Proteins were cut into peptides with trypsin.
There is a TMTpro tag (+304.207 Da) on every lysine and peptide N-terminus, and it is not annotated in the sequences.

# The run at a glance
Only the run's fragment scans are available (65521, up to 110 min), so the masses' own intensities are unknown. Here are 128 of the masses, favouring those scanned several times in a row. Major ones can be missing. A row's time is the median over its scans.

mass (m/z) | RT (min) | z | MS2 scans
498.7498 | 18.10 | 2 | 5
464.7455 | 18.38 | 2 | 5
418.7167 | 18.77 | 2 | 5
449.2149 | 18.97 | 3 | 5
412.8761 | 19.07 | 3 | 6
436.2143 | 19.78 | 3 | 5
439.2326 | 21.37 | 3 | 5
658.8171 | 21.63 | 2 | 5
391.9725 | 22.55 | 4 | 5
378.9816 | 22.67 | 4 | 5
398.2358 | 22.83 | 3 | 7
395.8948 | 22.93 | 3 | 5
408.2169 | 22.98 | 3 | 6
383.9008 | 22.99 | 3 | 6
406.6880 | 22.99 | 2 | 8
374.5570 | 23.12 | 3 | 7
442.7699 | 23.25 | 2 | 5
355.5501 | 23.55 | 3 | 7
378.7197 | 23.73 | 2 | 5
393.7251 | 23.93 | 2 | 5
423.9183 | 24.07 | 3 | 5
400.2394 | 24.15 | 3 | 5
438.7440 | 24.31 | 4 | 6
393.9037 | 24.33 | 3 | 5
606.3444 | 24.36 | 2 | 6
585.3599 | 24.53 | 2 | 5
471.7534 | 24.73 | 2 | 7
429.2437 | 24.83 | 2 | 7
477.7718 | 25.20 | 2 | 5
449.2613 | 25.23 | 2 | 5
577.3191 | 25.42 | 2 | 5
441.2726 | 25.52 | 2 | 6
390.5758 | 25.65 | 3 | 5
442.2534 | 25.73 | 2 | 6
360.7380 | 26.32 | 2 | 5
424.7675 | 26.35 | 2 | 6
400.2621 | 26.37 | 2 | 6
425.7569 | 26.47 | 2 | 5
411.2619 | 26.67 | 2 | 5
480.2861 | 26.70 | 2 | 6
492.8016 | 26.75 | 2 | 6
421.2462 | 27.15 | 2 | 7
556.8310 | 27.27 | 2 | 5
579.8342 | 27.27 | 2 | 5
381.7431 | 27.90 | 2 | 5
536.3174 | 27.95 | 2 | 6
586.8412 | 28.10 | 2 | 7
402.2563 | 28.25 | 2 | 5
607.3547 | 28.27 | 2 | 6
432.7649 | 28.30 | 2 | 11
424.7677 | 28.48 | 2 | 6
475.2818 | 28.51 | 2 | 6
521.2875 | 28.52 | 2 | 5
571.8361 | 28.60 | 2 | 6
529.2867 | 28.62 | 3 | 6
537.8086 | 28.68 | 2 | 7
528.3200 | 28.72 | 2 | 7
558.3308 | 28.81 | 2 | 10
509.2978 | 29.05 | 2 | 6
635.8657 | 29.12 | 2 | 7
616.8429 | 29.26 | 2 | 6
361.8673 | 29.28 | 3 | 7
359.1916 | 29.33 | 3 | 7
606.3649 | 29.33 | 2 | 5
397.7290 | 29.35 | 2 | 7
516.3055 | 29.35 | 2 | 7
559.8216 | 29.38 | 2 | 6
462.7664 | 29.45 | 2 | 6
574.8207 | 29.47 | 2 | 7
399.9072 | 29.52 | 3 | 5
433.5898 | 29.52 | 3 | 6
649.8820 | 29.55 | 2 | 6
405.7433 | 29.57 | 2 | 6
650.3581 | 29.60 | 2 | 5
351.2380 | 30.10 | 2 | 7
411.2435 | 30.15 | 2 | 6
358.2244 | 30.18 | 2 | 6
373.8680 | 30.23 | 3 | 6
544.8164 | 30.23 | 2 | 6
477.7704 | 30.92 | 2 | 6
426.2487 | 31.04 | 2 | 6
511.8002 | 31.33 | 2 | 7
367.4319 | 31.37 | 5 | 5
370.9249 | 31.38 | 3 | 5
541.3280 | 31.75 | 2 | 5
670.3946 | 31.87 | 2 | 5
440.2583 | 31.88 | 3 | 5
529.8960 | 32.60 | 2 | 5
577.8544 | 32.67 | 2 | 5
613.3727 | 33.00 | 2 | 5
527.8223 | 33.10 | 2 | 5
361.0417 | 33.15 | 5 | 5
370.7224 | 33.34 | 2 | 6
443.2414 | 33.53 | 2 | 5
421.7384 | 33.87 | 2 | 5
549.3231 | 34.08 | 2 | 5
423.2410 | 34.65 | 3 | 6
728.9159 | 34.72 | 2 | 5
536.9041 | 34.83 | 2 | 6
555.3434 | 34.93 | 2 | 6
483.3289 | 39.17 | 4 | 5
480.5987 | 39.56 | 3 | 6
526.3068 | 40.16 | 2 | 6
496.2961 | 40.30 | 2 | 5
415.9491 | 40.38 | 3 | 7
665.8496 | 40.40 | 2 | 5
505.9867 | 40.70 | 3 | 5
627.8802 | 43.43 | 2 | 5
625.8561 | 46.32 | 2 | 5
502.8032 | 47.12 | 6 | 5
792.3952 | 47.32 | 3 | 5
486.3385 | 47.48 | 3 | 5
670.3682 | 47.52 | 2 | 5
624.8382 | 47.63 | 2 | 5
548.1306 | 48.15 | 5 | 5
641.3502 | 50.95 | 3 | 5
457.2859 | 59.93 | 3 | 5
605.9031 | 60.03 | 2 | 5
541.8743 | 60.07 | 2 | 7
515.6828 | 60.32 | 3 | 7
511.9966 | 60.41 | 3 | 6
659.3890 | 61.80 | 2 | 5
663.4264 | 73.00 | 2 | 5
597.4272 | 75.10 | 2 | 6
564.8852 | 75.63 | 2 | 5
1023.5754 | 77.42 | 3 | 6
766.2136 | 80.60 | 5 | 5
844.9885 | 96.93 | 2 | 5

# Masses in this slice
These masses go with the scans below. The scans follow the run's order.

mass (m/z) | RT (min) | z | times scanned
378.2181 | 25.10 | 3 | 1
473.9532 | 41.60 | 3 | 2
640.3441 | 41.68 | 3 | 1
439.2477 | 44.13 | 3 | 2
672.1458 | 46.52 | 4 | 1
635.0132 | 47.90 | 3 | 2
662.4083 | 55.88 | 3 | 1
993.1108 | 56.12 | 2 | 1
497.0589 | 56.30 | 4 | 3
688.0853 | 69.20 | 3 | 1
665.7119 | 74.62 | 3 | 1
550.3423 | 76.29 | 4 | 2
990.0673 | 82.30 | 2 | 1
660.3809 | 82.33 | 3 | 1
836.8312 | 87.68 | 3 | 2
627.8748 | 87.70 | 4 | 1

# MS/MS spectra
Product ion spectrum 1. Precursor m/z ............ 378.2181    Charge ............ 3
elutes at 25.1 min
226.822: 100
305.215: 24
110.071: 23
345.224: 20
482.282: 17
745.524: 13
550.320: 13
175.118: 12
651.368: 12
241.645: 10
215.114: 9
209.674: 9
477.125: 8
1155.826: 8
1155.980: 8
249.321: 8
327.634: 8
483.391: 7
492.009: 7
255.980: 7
ID: SGTTHIGR
Probability correct: 98%
Matched peaks: 110.07 is immonium H | 175.12 is y1 | 215.11 is y2-NH3 | 241.65 is y4^2+ | 305.22 is cleaved tag | 345.22 is y3 | 482.28 is y4 | 550.32 is b3 | 651.37 is b4

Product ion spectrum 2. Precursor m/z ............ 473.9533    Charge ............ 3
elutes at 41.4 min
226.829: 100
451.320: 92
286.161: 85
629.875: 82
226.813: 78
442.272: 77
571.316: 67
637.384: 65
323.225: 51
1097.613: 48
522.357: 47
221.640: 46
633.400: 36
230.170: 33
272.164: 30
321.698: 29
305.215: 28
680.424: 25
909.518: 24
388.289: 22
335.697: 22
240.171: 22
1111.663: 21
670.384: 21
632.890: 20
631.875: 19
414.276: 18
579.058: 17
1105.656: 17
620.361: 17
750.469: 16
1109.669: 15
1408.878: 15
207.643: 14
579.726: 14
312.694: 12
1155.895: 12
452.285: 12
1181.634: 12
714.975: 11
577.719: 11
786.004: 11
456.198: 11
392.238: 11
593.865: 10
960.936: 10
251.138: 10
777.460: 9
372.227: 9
ID: no confident match

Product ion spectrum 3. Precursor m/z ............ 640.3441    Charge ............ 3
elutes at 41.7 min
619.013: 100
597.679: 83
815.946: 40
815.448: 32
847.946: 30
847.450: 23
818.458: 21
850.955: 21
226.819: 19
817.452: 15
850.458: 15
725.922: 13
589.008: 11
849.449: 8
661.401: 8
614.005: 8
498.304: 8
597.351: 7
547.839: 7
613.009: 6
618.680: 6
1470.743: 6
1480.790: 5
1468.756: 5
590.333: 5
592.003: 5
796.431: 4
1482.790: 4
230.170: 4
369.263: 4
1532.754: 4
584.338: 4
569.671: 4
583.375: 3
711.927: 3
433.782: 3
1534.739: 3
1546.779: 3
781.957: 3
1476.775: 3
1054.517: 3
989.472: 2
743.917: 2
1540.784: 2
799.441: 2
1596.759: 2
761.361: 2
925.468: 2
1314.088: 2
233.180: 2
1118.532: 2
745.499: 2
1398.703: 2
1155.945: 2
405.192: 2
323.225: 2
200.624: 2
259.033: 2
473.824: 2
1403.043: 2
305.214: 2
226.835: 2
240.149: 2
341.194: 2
ID: KEEVVGAEM(+15.99)M(+15.99)R
Probability correct: 90%
Matched peaks: 305.21 is cleaved tag | 369.26 is b1^2+ | 405.19 is y3-CH4SO | 433.78 is b2^2+ | 498.30 is b3^2+ | 547.84 is b4^2+ | 619.01 is parent-CH4SO^3+ | 661.40 is b7^2+ | 725.92 is b8^2+ | 761.36 is y7-CH4SO | 799.44 is b9^2+ | 989.47 is y9-CH4SO

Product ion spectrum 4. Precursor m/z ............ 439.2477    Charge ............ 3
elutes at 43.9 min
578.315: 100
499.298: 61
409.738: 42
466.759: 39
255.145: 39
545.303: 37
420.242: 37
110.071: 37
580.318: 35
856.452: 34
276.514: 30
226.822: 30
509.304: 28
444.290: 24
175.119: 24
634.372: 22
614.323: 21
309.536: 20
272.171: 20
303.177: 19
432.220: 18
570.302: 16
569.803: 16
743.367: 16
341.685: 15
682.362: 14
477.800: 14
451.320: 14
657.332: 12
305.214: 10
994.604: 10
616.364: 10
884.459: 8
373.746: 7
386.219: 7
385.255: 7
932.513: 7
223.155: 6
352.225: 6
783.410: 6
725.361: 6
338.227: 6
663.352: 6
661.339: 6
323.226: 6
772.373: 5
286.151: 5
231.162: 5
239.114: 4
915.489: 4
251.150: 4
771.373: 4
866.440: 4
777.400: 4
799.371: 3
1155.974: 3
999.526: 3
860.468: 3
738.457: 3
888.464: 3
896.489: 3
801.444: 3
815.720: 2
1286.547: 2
ID: DLTHLEQR
Probability correct: 99%
Matched peaks: 110.07 is immonium H | 175.12 is y1 | 286.15 is y2-NH3 | 303.18 is y2 | 305.21 is cleaved tag | 341.69 is y5^2+ | 386.22 is b4^2+ | 420.24 is b1 | 432.22 is y3 | 545.30 is y4 | 616.36 is b3-H2O | 634.37 is b3 | 682.36 is y5 | 783.41 is y6 | 896.49 is y7
Looks chimeric with: RLEDNLPR (3+), giving 272.17 is y2 | 385.26 is y3 | 499.30 is y4 | 614.32 is y5 | 743.37 is y6 | 856.45 is y7 | 932.51 is b5

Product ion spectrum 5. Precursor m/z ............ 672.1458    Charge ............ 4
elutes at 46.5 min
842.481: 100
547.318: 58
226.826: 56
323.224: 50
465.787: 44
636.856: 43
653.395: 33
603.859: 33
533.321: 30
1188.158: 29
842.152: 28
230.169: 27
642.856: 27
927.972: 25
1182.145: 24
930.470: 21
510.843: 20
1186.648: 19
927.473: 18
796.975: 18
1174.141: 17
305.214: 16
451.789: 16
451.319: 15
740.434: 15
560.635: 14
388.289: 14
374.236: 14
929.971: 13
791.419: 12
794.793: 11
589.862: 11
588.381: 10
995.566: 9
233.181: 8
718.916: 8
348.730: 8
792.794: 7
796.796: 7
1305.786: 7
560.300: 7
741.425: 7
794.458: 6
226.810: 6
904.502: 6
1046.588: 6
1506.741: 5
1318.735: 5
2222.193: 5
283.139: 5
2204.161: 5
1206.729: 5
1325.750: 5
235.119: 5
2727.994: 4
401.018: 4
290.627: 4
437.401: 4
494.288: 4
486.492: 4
ID: unknown

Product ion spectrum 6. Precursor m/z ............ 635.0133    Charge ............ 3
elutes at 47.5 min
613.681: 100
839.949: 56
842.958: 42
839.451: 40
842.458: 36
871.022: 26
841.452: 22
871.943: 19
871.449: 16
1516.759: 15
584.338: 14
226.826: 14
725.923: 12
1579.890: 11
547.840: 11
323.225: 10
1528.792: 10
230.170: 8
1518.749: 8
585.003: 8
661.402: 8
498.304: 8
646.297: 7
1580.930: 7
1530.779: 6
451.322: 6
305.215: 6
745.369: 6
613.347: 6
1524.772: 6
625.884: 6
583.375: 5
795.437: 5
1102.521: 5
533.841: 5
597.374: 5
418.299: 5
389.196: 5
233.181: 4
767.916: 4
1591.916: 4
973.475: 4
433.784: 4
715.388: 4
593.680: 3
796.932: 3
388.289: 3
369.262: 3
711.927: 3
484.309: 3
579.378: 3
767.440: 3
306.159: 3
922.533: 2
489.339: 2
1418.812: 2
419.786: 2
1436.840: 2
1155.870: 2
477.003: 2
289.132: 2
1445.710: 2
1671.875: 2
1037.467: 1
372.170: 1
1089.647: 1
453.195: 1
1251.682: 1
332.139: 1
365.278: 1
Compared with scan 3, this peptide measures about 15.99 Da lighter. Shared peaks include scan 3's b1^2+, b2^2+, b3^2+, b4^2+, b7^2+ and b8^2+.
ID: KEEVVGAEM(+15.99)MR
Probability correct: 90%
Matched peaks: 289.13 is y2-NH3 | 305.22 is cleaved tag | 306.16 is y2 | 369.26 is b1^2+ | 389.20 is y3-CH4SO | 433.78 is b2^2+ | 453.20 is y3 | 498.30 is b3^2+ | 547.84 is b4^2+ | 597.37 is b5^2+ | 613.68 is parent-CH4SO^3+ | 625.88 is b6^2+ | 646.30 is y6-CH4SO | 661.40 is b7^2+ | 725.92 is b8^2+ | 745.37 is y7-CH4SO | 973.48 is y9-CH4SO | 1037.47 is y9 | 1102.52 is y10-CH4SO

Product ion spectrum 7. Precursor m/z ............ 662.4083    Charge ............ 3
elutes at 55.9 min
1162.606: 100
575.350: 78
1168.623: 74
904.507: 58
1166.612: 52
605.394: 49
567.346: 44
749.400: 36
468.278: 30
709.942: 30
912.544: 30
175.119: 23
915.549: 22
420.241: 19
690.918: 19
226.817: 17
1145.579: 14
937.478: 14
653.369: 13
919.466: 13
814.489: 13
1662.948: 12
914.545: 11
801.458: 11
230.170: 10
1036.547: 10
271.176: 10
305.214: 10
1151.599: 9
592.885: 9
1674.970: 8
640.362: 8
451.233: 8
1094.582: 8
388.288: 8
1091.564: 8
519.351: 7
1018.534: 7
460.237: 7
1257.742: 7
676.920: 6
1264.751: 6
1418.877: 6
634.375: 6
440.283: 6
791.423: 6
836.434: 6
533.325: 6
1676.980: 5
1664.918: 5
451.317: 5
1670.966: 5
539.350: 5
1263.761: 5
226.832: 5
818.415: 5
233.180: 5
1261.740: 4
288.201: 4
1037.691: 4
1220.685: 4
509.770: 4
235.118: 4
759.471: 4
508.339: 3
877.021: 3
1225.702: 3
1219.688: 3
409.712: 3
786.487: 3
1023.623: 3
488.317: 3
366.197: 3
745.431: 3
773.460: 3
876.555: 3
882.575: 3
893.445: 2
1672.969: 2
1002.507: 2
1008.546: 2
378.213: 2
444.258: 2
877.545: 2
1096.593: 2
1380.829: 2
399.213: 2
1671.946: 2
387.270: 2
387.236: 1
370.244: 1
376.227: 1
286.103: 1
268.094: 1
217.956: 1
ID: YVPHFKPGK
Probability correct: 99%
Matched peaks: 305.21 is cleaved tag | 440.28 is a1 | 451.32 is y1 | 468.28 is b1 | 508.34 is y2 | 519.35 is y4^2+ | 539.35 is a2 | 567.35 is b2 | 592.89 is y5^2+ | 605.39 is y3 | 690.92 is b6^2+ | 709.94 is y7^2+ | 759.47 is y8^2+ | 773.46 is a4 | 801.46 is b4 | 814.49 is int. PHFK | 1037.69 is y4 | 1380.83 is b6 | 1418.88 is y7
Looks chimeric with: DLTDSTVLR (2+), giving 175.12 is y1 | 288.20 is y2 | 387.27 is y3 | 488.32 is y4 | 533.33 is b2 | 575.35 is y5 | 634.38 is b3 | 749.40 is b4 | 791.42 is y7 | 836.43 is b5 | 904.51 is y8 | 937.48 is b6 | 1036.55 is b7

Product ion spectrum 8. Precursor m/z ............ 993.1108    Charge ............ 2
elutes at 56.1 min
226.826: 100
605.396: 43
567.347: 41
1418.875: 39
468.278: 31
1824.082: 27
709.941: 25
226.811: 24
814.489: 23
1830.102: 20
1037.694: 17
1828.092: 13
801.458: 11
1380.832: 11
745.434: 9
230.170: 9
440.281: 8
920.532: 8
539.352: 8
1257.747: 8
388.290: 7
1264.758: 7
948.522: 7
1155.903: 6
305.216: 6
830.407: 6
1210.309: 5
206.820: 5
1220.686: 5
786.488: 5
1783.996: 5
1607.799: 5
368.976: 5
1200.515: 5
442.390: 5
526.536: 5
The same neutral mass as scan 7, in a different charge state and at about the same time. Shared peaks include scan 7's b1, b2, b4, b6, y3, y4, y7 and y7^2+.
ID: YVPHFKPGK
Probability correct: 98%
Matched peaks: 305.22 is cleaved tag | 440.28 is a1 | 468.28 is b1 | 539.35 is a2 | 567.35 is b2 | 605.40 is y3 | 709.94 is y7^2+ | 801.46 is b4 | 814.49 is int. PHFK | 920.53 is a5 | 948.52 is b5 | 1037.69 is y4 | 1380.83 is b6 | 1418.88 is y7

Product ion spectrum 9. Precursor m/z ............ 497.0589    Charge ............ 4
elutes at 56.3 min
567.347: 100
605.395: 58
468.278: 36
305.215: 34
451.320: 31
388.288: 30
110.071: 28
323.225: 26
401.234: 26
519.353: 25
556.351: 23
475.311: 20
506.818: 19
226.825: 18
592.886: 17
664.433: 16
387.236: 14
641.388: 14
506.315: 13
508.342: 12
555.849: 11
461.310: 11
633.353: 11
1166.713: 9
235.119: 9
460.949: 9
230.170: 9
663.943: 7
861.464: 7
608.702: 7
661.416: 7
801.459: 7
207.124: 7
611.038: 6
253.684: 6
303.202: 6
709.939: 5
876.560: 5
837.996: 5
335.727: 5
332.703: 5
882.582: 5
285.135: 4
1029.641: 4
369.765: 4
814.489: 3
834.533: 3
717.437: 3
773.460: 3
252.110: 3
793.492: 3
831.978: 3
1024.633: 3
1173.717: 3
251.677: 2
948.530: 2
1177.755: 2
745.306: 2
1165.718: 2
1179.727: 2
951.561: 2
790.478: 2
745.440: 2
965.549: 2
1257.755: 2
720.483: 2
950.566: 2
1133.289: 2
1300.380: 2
The same neutral mass as scan 8, at another charge and at about the same time. The peaks in common include that scan's b1, b2, b4, b5, y3 and y7^2+.
ID: YVPHFKPGK
Probability correct: 99%
Matched peaks: 110.07 is immonium H | 207.12 is int. PH-CO | 235.12 is int. PH | 285.14 is int. HF | 303.20 is y3^2+ | 305.22 is cleaved tag | 401.23 is b4^2+ | 451.32 is y1 | 460.95 is b6^3+ | 468.28 is b1 | 508.34 is y2 | 519.35 is y4^2+ | 567.35 is b2 | 592.89 is y5^2+ | 605.40 is y3 | 661.42 is y6^2+ | 709.94 is y7^2+ | 717.44 is int. HFK | 773.46 is a4 | 801.46 is b4 | 814.49 is int. PHFK | 948.53 is b5

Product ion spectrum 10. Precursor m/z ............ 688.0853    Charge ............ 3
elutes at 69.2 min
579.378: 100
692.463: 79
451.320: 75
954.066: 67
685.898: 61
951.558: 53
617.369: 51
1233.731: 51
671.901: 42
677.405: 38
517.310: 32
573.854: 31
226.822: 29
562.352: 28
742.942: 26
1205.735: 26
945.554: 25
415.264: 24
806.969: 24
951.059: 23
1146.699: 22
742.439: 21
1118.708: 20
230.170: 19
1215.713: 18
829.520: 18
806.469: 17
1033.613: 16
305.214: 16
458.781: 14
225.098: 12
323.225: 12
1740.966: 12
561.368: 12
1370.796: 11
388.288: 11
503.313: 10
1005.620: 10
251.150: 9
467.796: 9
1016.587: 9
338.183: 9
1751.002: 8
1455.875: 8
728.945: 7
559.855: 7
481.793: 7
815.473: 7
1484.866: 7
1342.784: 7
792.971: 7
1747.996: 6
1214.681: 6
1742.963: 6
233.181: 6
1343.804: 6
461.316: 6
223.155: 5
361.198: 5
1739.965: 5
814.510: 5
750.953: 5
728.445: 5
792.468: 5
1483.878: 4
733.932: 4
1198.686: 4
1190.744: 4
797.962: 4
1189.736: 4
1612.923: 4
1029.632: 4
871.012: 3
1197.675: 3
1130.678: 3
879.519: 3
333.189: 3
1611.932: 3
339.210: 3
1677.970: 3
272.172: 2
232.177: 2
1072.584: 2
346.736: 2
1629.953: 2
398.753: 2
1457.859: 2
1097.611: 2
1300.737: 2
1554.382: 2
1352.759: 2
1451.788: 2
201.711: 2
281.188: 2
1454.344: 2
ID: RLGLSMALSHLQK
Probability correct: 99%
Matched peaks: 223.16 is int. HL-CO | 225.10 is int. SH | 251.15 is int. HL | 305.21 is cleaved tag | 338.18 is int. LSH | 346.74 is y3^2+ | 415.26 is y4^2+ | 451.32 is y1 | 458.78 is y5^2+ | 461.32 is b1 | 481.79 is b6^2+ | 517.31 is b7^2+ | 561.37 is y2-H2O | 562.35 is y2-NH3 | 573.85 is b8^2+ | 579.38 is y2 | 617.37 is b9^2+ | 685.90 is b10^2+ | 692.46 is y3 | 733.93 is b11-NH3^2+ | 742.44 is b11^2+ | 742.94 is b11^2+ M+1 | 792.47 is y12-H2O^2+ | 792.97 is y12-H2O^2+ M+1 | 797.96 is b12-NH3^2+ | 806.47 is b12^2+ | 806.97 is b12^2+ M+1 | 814.51 is b5-NH3 | 829.52 is y4 | 945.55 is b6-NH3 | 1005.62 is a7 | 1016.59 is b7-NH3 | 1029.63 is y6 | 1033.61 is b7 | 1118.71 is a8 | 1146.70 is b8 | 1205.74 is a9 | 1214.68 is y8-NH3 | 1215.71 is b9-H2O | 1233.73 is b9 | 1300.74 is y9-H2O | 1370.80 is b10 | 1455.88 is a11 | 1483.88 is b11 | 1611.93 is b12 | 1612.92 is b12 M+1

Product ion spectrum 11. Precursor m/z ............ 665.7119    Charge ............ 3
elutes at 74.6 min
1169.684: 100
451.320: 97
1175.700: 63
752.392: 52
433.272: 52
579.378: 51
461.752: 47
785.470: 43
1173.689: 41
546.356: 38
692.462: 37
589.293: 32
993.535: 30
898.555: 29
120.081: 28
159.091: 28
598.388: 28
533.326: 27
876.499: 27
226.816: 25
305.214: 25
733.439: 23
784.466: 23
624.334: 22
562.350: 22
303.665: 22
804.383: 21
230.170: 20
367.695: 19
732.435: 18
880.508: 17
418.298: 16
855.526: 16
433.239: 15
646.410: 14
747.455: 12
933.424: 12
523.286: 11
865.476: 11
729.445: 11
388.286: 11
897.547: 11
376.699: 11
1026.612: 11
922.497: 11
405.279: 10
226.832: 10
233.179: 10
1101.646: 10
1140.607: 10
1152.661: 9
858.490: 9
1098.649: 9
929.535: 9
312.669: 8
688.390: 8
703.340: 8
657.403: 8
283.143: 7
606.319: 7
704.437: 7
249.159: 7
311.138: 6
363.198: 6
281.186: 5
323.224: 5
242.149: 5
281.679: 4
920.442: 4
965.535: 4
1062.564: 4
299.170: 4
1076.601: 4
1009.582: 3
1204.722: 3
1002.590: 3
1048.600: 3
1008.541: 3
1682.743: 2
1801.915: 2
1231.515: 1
ID: M(+15.99)ATQIGAFYLQK
Probability correct: 99%
Matched peaks: 120.08 is immonium F | 242.15 is int. IGA | 281.68 is y2-NH3^2+ | 299.17 is int. QIG | 305.21 is cleaved tag | 451.32 is y1 | 523.29 is b2 | 562.35 is y2-NH3 | 579.38 is y2 | 606.32 is b3-H2O | 624.33 is b3 | 688.39 is b4-CH4SO | 692.46 is y3 | 752.39 is b4 | 855.53 is y4 | 865.48 is b5 | 922.50 is b6 | 929.54 is b7-CH4SO | 965.54 is a7 | 993.54 is b7 | 1002.59 is y5 | 1076.60 is b8-CH4SO | 1140.61 is b8
Looks chimeric with: IDLTEWETNPESTR (3+), giving 363.20 is y3 | 533.33 is b2 | 589.29 is y5 | 646.41 is b3 | 703.34 is y6 | 747.46 is b4 | 804.38 is y7 | 876.50 is b5 | 933.42 is y8

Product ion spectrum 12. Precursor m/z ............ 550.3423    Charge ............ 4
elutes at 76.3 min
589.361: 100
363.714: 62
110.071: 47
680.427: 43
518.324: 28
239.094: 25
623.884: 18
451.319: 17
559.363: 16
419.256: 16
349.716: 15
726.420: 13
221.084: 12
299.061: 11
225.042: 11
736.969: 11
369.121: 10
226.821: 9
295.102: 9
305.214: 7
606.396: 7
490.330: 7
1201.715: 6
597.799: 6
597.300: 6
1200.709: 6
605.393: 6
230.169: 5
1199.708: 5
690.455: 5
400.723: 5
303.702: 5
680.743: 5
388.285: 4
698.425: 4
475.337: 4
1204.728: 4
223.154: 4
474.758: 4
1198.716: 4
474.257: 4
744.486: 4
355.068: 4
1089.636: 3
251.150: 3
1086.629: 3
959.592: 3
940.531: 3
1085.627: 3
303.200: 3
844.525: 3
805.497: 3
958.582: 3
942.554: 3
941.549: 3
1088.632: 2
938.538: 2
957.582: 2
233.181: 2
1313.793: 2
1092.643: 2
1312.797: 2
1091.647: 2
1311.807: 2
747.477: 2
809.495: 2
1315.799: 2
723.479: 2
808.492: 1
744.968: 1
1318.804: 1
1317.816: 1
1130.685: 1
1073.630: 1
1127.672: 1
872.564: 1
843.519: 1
ID: NVAHILESFKK
Probability correct: 99%
Matched peaks: 110.07 is immonium H | 223.15 is int. HI-CO | 251.15 is int. HI | 305.21 is cleaved tag | 363.71 is b4^2+ | 419.26 is b1 | 451.32 is y1 | 490.33 is a2 | 518.32 is b2 | 559.36 is y4^2+ | 589.36 is b3 | 623.88 is y5^2+ | 680.43 is y6^2+ | 698.43 is a4 | 726.42 is b4 | 736.97 is y7^2+ | 805.50 is y8^2+

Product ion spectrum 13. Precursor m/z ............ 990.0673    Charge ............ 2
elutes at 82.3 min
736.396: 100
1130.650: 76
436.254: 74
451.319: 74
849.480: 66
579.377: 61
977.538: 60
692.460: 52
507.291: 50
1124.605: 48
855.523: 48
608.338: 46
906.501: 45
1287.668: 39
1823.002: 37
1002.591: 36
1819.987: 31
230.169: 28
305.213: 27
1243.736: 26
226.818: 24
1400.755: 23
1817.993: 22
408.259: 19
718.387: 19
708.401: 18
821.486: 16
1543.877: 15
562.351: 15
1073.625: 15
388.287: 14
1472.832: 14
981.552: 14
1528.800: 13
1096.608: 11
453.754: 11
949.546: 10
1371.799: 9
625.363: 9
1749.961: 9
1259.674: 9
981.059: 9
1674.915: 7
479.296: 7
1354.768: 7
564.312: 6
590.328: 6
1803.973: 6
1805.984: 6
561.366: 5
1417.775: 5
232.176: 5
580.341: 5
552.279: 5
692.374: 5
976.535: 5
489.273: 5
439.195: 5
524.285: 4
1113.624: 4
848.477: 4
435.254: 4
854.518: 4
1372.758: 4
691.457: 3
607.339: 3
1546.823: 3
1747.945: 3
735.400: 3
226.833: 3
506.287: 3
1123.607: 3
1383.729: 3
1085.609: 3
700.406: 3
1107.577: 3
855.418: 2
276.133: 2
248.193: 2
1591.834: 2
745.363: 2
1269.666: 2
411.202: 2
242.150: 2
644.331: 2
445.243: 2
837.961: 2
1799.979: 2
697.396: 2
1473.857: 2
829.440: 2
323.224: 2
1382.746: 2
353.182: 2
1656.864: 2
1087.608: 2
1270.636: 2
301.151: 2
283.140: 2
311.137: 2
Relative to scan 11, this peptide measures about 15.99 Da lighter. Recurring here: that scan's y1, y2, y3, y4 and y5. Moved by the same mass: scan 11's b2 to 507.29, b3 to 608.34, b4 to 736.40, b5 to 849.48, b6 to 906.50.
ID: MATQIGAFYLQK
Probability correct: 99%
Matched peaks: 242.15 is int. QI | 276.13 is int. GAF | 283.14 is int. ATQ-H2O | 301.15 is int. ATQ | 305.21 is cleaved tag | 311.14 is int. FY | 408.26 is a1 | 436.25 is b1 | 439.20 is int. GAFY | 451.32 is y1 | 479.30 is a2 | 507.29 is b2 | 552.28 is int. FYLQ | 561.37 is y2-H2O | 562.35 is y2-NH3 | 579.38 is y2 | 580.34 is a3 | 590.33 is b3-H2O | 608.34 is b3 | 692.46 is y3 | 708.40 is a4 | 718.39 is b4-H2O | 736.40 is b4 | 821.49 is a5 | 849.48 is b5 | 855.52 is y4 | 906.50 is b6 | 949.55 is a7 | 977.54 is b7 | 981.06 is parent-H2O^2+ | 981.55 is parent-NH3^2+ | 1002.59 is y5 | 1073.63 is y6 | 1096.61 is a8 | 1107.58 is b8-NH3 | 1113.62 is y7-NH3 | 1124.61 is b8 | 1130.65 is y7 | 1243.74 is y8 | 1259.67 is a9 | 1269.67 is b9-H2O | 1270.64 is b9-NH3 | 1287.67 is b9 | 1354.77 is y9-NH3 | 1371.80 is y9 | 1372.76 is a10 | 1382.75 is b10-H2O | 1383.73 is b10-NH3 | 1400.76 is b10 | 1472.83 is y10 | 1528.80 is b11 | 1543.88 is y11

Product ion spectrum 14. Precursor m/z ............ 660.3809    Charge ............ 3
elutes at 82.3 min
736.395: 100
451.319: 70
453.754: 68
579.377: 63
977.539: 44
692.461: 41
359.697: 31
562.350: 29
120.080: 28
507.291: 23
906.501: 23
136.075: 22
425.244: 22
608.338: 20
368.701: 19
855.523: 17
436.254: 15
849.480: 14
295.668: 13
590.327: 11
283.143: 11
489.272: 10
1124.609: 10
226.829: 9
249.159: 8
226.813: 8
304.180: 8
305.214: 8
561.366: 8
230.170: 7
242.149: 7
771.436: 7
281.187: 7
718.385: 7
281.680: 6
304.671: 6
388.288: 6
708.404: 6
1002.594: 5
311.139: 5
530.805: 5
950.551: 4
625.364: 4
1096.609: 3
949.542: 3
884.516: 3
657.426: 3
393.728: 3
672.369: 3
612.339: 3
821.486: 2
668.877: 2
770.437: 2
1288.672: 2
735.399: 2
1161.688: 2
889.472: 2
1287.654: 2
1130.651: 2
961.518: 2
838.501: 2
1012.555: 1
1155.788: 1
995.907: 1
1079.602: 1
Same neutral mass as scan 13, in a different charge state and at about the same time. The peaks in common include that scan's b7, b8, y1, y2, y3, y4, y5 and y7.
ID: MATQIGAFYLQK
Probability correct: 99%
Matched peaks: 120.08 is immonium F | 136.08 is immonium Y | 242.15 is int. QI | 281.68 is y2-NH3^2+ | 283.14 is int. FY-CO | 305.21 is cleaved tag | 311.14 is int. FY | 436.25 is b1 | 451.32 is y1 | 507.29 is b2 | 561.37 is y2-H2O | 562.35 is y2-NH3 | 579.38 is y2 | 590.33 is b3-H2O | 608.34 is b3 | 692.46 is y3 | 708.40 is a4 | 718.39 is b4-H2O | 736.40 is b4 | 821.49 is a5 | 838.50 is y4-NH3 | 849.48 is b5 | 855.52 is y4 | 889.47 is b6-NH3 | 906.50 is b6 | 949.54 is a7 | 977.54 is b7 | 1002.59 is y5 | 1096.61 is a8 | 1124.61 is b8 | 1130.65 is y7

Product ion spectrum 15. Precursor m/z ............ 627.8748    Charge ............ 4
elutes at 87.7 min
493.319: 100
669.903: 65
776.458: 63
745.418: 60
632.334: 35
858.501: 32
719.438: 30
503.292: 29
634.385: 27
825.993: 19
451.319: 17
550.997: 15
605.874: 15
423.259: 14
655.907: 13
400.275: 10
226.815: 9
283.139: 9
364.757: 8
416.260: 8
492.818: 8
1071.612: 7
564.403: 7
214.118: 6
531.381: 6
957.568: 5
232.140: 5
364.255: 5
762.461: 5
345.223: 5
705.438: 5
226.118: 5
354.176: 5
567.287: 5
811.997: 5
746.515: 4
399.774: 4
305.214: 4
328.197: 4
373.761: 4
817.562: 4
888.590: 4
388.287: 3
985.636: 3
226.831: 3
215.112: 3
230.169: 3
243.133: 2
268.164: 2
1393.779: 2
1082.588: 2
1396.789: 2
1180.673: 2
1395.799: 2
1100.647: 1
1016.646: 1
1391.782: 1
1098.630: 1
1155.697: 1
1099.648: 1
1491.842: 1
ID: TFKPQGAVNVILESALGR
Probability correct: 99%
Matched peaks: 214.12 is int. VN | 215.11 is y2-NH3 | 226.12 is int. PQ | 232.14 is y2 | 243.13 is int. LE | 283.14 is int. PQG | 305.21 is cleaved tag | 328.20 is y3-NH3 | 345.22 is y3 | 354.18 is int. PQGA | 416.26 is y4 | 493.32 is b3^2+ | 503.29 is y5 | 567.29 is int. PQGAVN | 605.87 is b5^2+ | 632.33 is y6 | 634.39 is b6^2+ | 669.90 is b7^2+ | 719.44 is b8^2+ | 745.42 is y7 | 776.46 is b9^2+ | 825.99 is b10^2+ | 858.50 is y8 | 957.57 is y9 | 985.64 is b3 | 1071.61 is y10

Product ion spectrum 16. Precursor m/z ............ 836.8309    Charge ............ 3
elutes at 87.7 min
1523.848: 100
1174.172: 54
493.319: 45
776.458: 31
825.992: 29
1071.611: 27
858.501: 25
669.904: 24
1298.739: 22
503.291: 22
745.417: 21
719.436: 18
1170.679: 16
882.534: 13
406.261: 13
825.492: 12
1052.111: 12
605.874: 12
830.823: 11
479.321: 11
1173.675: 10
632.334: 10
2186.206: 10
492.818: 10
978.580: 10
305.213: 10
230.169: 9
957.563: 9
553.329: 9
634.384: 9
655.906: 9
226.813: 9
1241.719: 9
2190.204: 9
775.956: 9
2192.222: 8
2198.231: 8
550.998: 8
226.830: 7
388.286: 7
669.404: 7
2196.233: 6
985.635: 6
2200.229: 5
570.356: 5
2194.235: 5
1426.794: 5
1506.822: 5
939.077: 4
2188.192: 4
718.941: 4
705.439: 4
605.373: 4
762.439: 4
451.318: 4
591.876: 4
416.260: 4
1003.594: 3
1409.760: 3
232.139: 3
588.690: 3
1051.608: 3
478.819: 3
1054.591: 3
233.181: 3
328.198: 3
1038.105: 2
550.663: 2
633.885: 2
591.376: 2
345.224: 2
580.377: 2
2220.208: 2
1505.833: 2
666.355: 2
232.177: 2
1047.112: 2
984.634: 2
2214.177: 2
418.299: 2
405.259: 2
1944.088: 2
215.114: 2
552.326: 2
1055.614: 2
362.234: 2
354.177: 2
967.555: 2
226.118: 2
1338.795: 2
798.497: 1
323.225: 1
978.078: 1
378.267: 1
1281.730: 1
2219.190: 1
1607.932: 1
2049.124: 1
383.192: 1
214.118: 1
The same neutral mass as scan 15, at another charge and at about the same time. Shared peaks include scan 15's y3, y4, y5, y6, y7, y8, y9 and y10.
ID: TFKPQGAVNVILESALGR
Probability correct: 99%
Matched peaks: 214.12 is int. VN | 215.11 is y2-NH3 | 226.12 is int. PQ | 232.14 is y2 | 305.21 is cleaved tag | 328.20 is y3-NH3 | 345.22 is y3 | 354.18 is int. PQGA | 378.27 is a1 | 406.26 is b1 | 416.26 is y4 | 493.32 is b3^2+ | 503.29 is y5 | 553.33 is b2 | 580.38 is int. FK | 605.87 is b5^2+ | 632.33 is y6 | 634.38 is b6^2+ | 669.90 is b7^2+ | 719.44 is b8^2+ | 745.42 is y7 | 776.46 is b9^2+ | 825.99 is b10^2+ | 830.82 is parent-H2O^3+ | 858.50 is y8 | 882.53 is b11^2+ | 939.08 is b12^2+ | 957.56 is y9 | 978.58 is y16^2+ | 985.64 is b3 | 1003.59 is b13^2+ | 1038.11 is b14-H2O^2+ | 1047.11 is b14^2+ | 1052.11 is y17^2+ | 1054.59 is y10-NH3 | 1071.61 is y10 | 1170.68 is y11 | 1241.72 is y12 | 1298.74 is y13 | 1338.80 is b7 | 1409.76 is y14-NH3 | 1426.79 is y14 | 1505.83 is y15-H2O | 1506.82 is y15-NH3 | 1523.85 is y15

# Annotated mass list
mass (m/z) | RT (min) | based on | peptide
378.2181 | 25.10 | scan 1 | SGTTHIGR
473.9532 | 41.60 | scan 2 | unassigned
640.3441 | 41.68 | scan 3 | KEEVVGAEM(+15.99)M(+15.99)R
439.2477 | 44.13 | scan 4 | DLTHLEQR
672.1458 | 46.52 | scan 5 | unassigned
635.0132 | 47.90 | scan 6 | KEEVVGAEM(+15.99)MR
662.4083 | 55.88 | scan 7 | YVPHFKPGK
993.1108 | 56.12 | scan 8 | YVPHFKPGK
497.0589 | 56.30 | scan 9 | YVPHFKPGK
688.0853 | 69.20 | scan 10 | RLGLSMALSHLQK
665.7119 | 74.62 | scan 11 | M(+15.99)ATQIGAFYLQK
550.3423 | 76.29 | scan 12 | NVAHILESFKK
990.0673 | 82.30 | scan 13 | MATQIGAFYLQK
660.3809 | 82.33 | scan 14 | MATQIGAFYLQK
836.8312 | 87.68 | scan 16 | TFKPQGAVNVILESALGR
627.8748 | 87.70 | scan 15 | TFKPQGAVNVILESALGR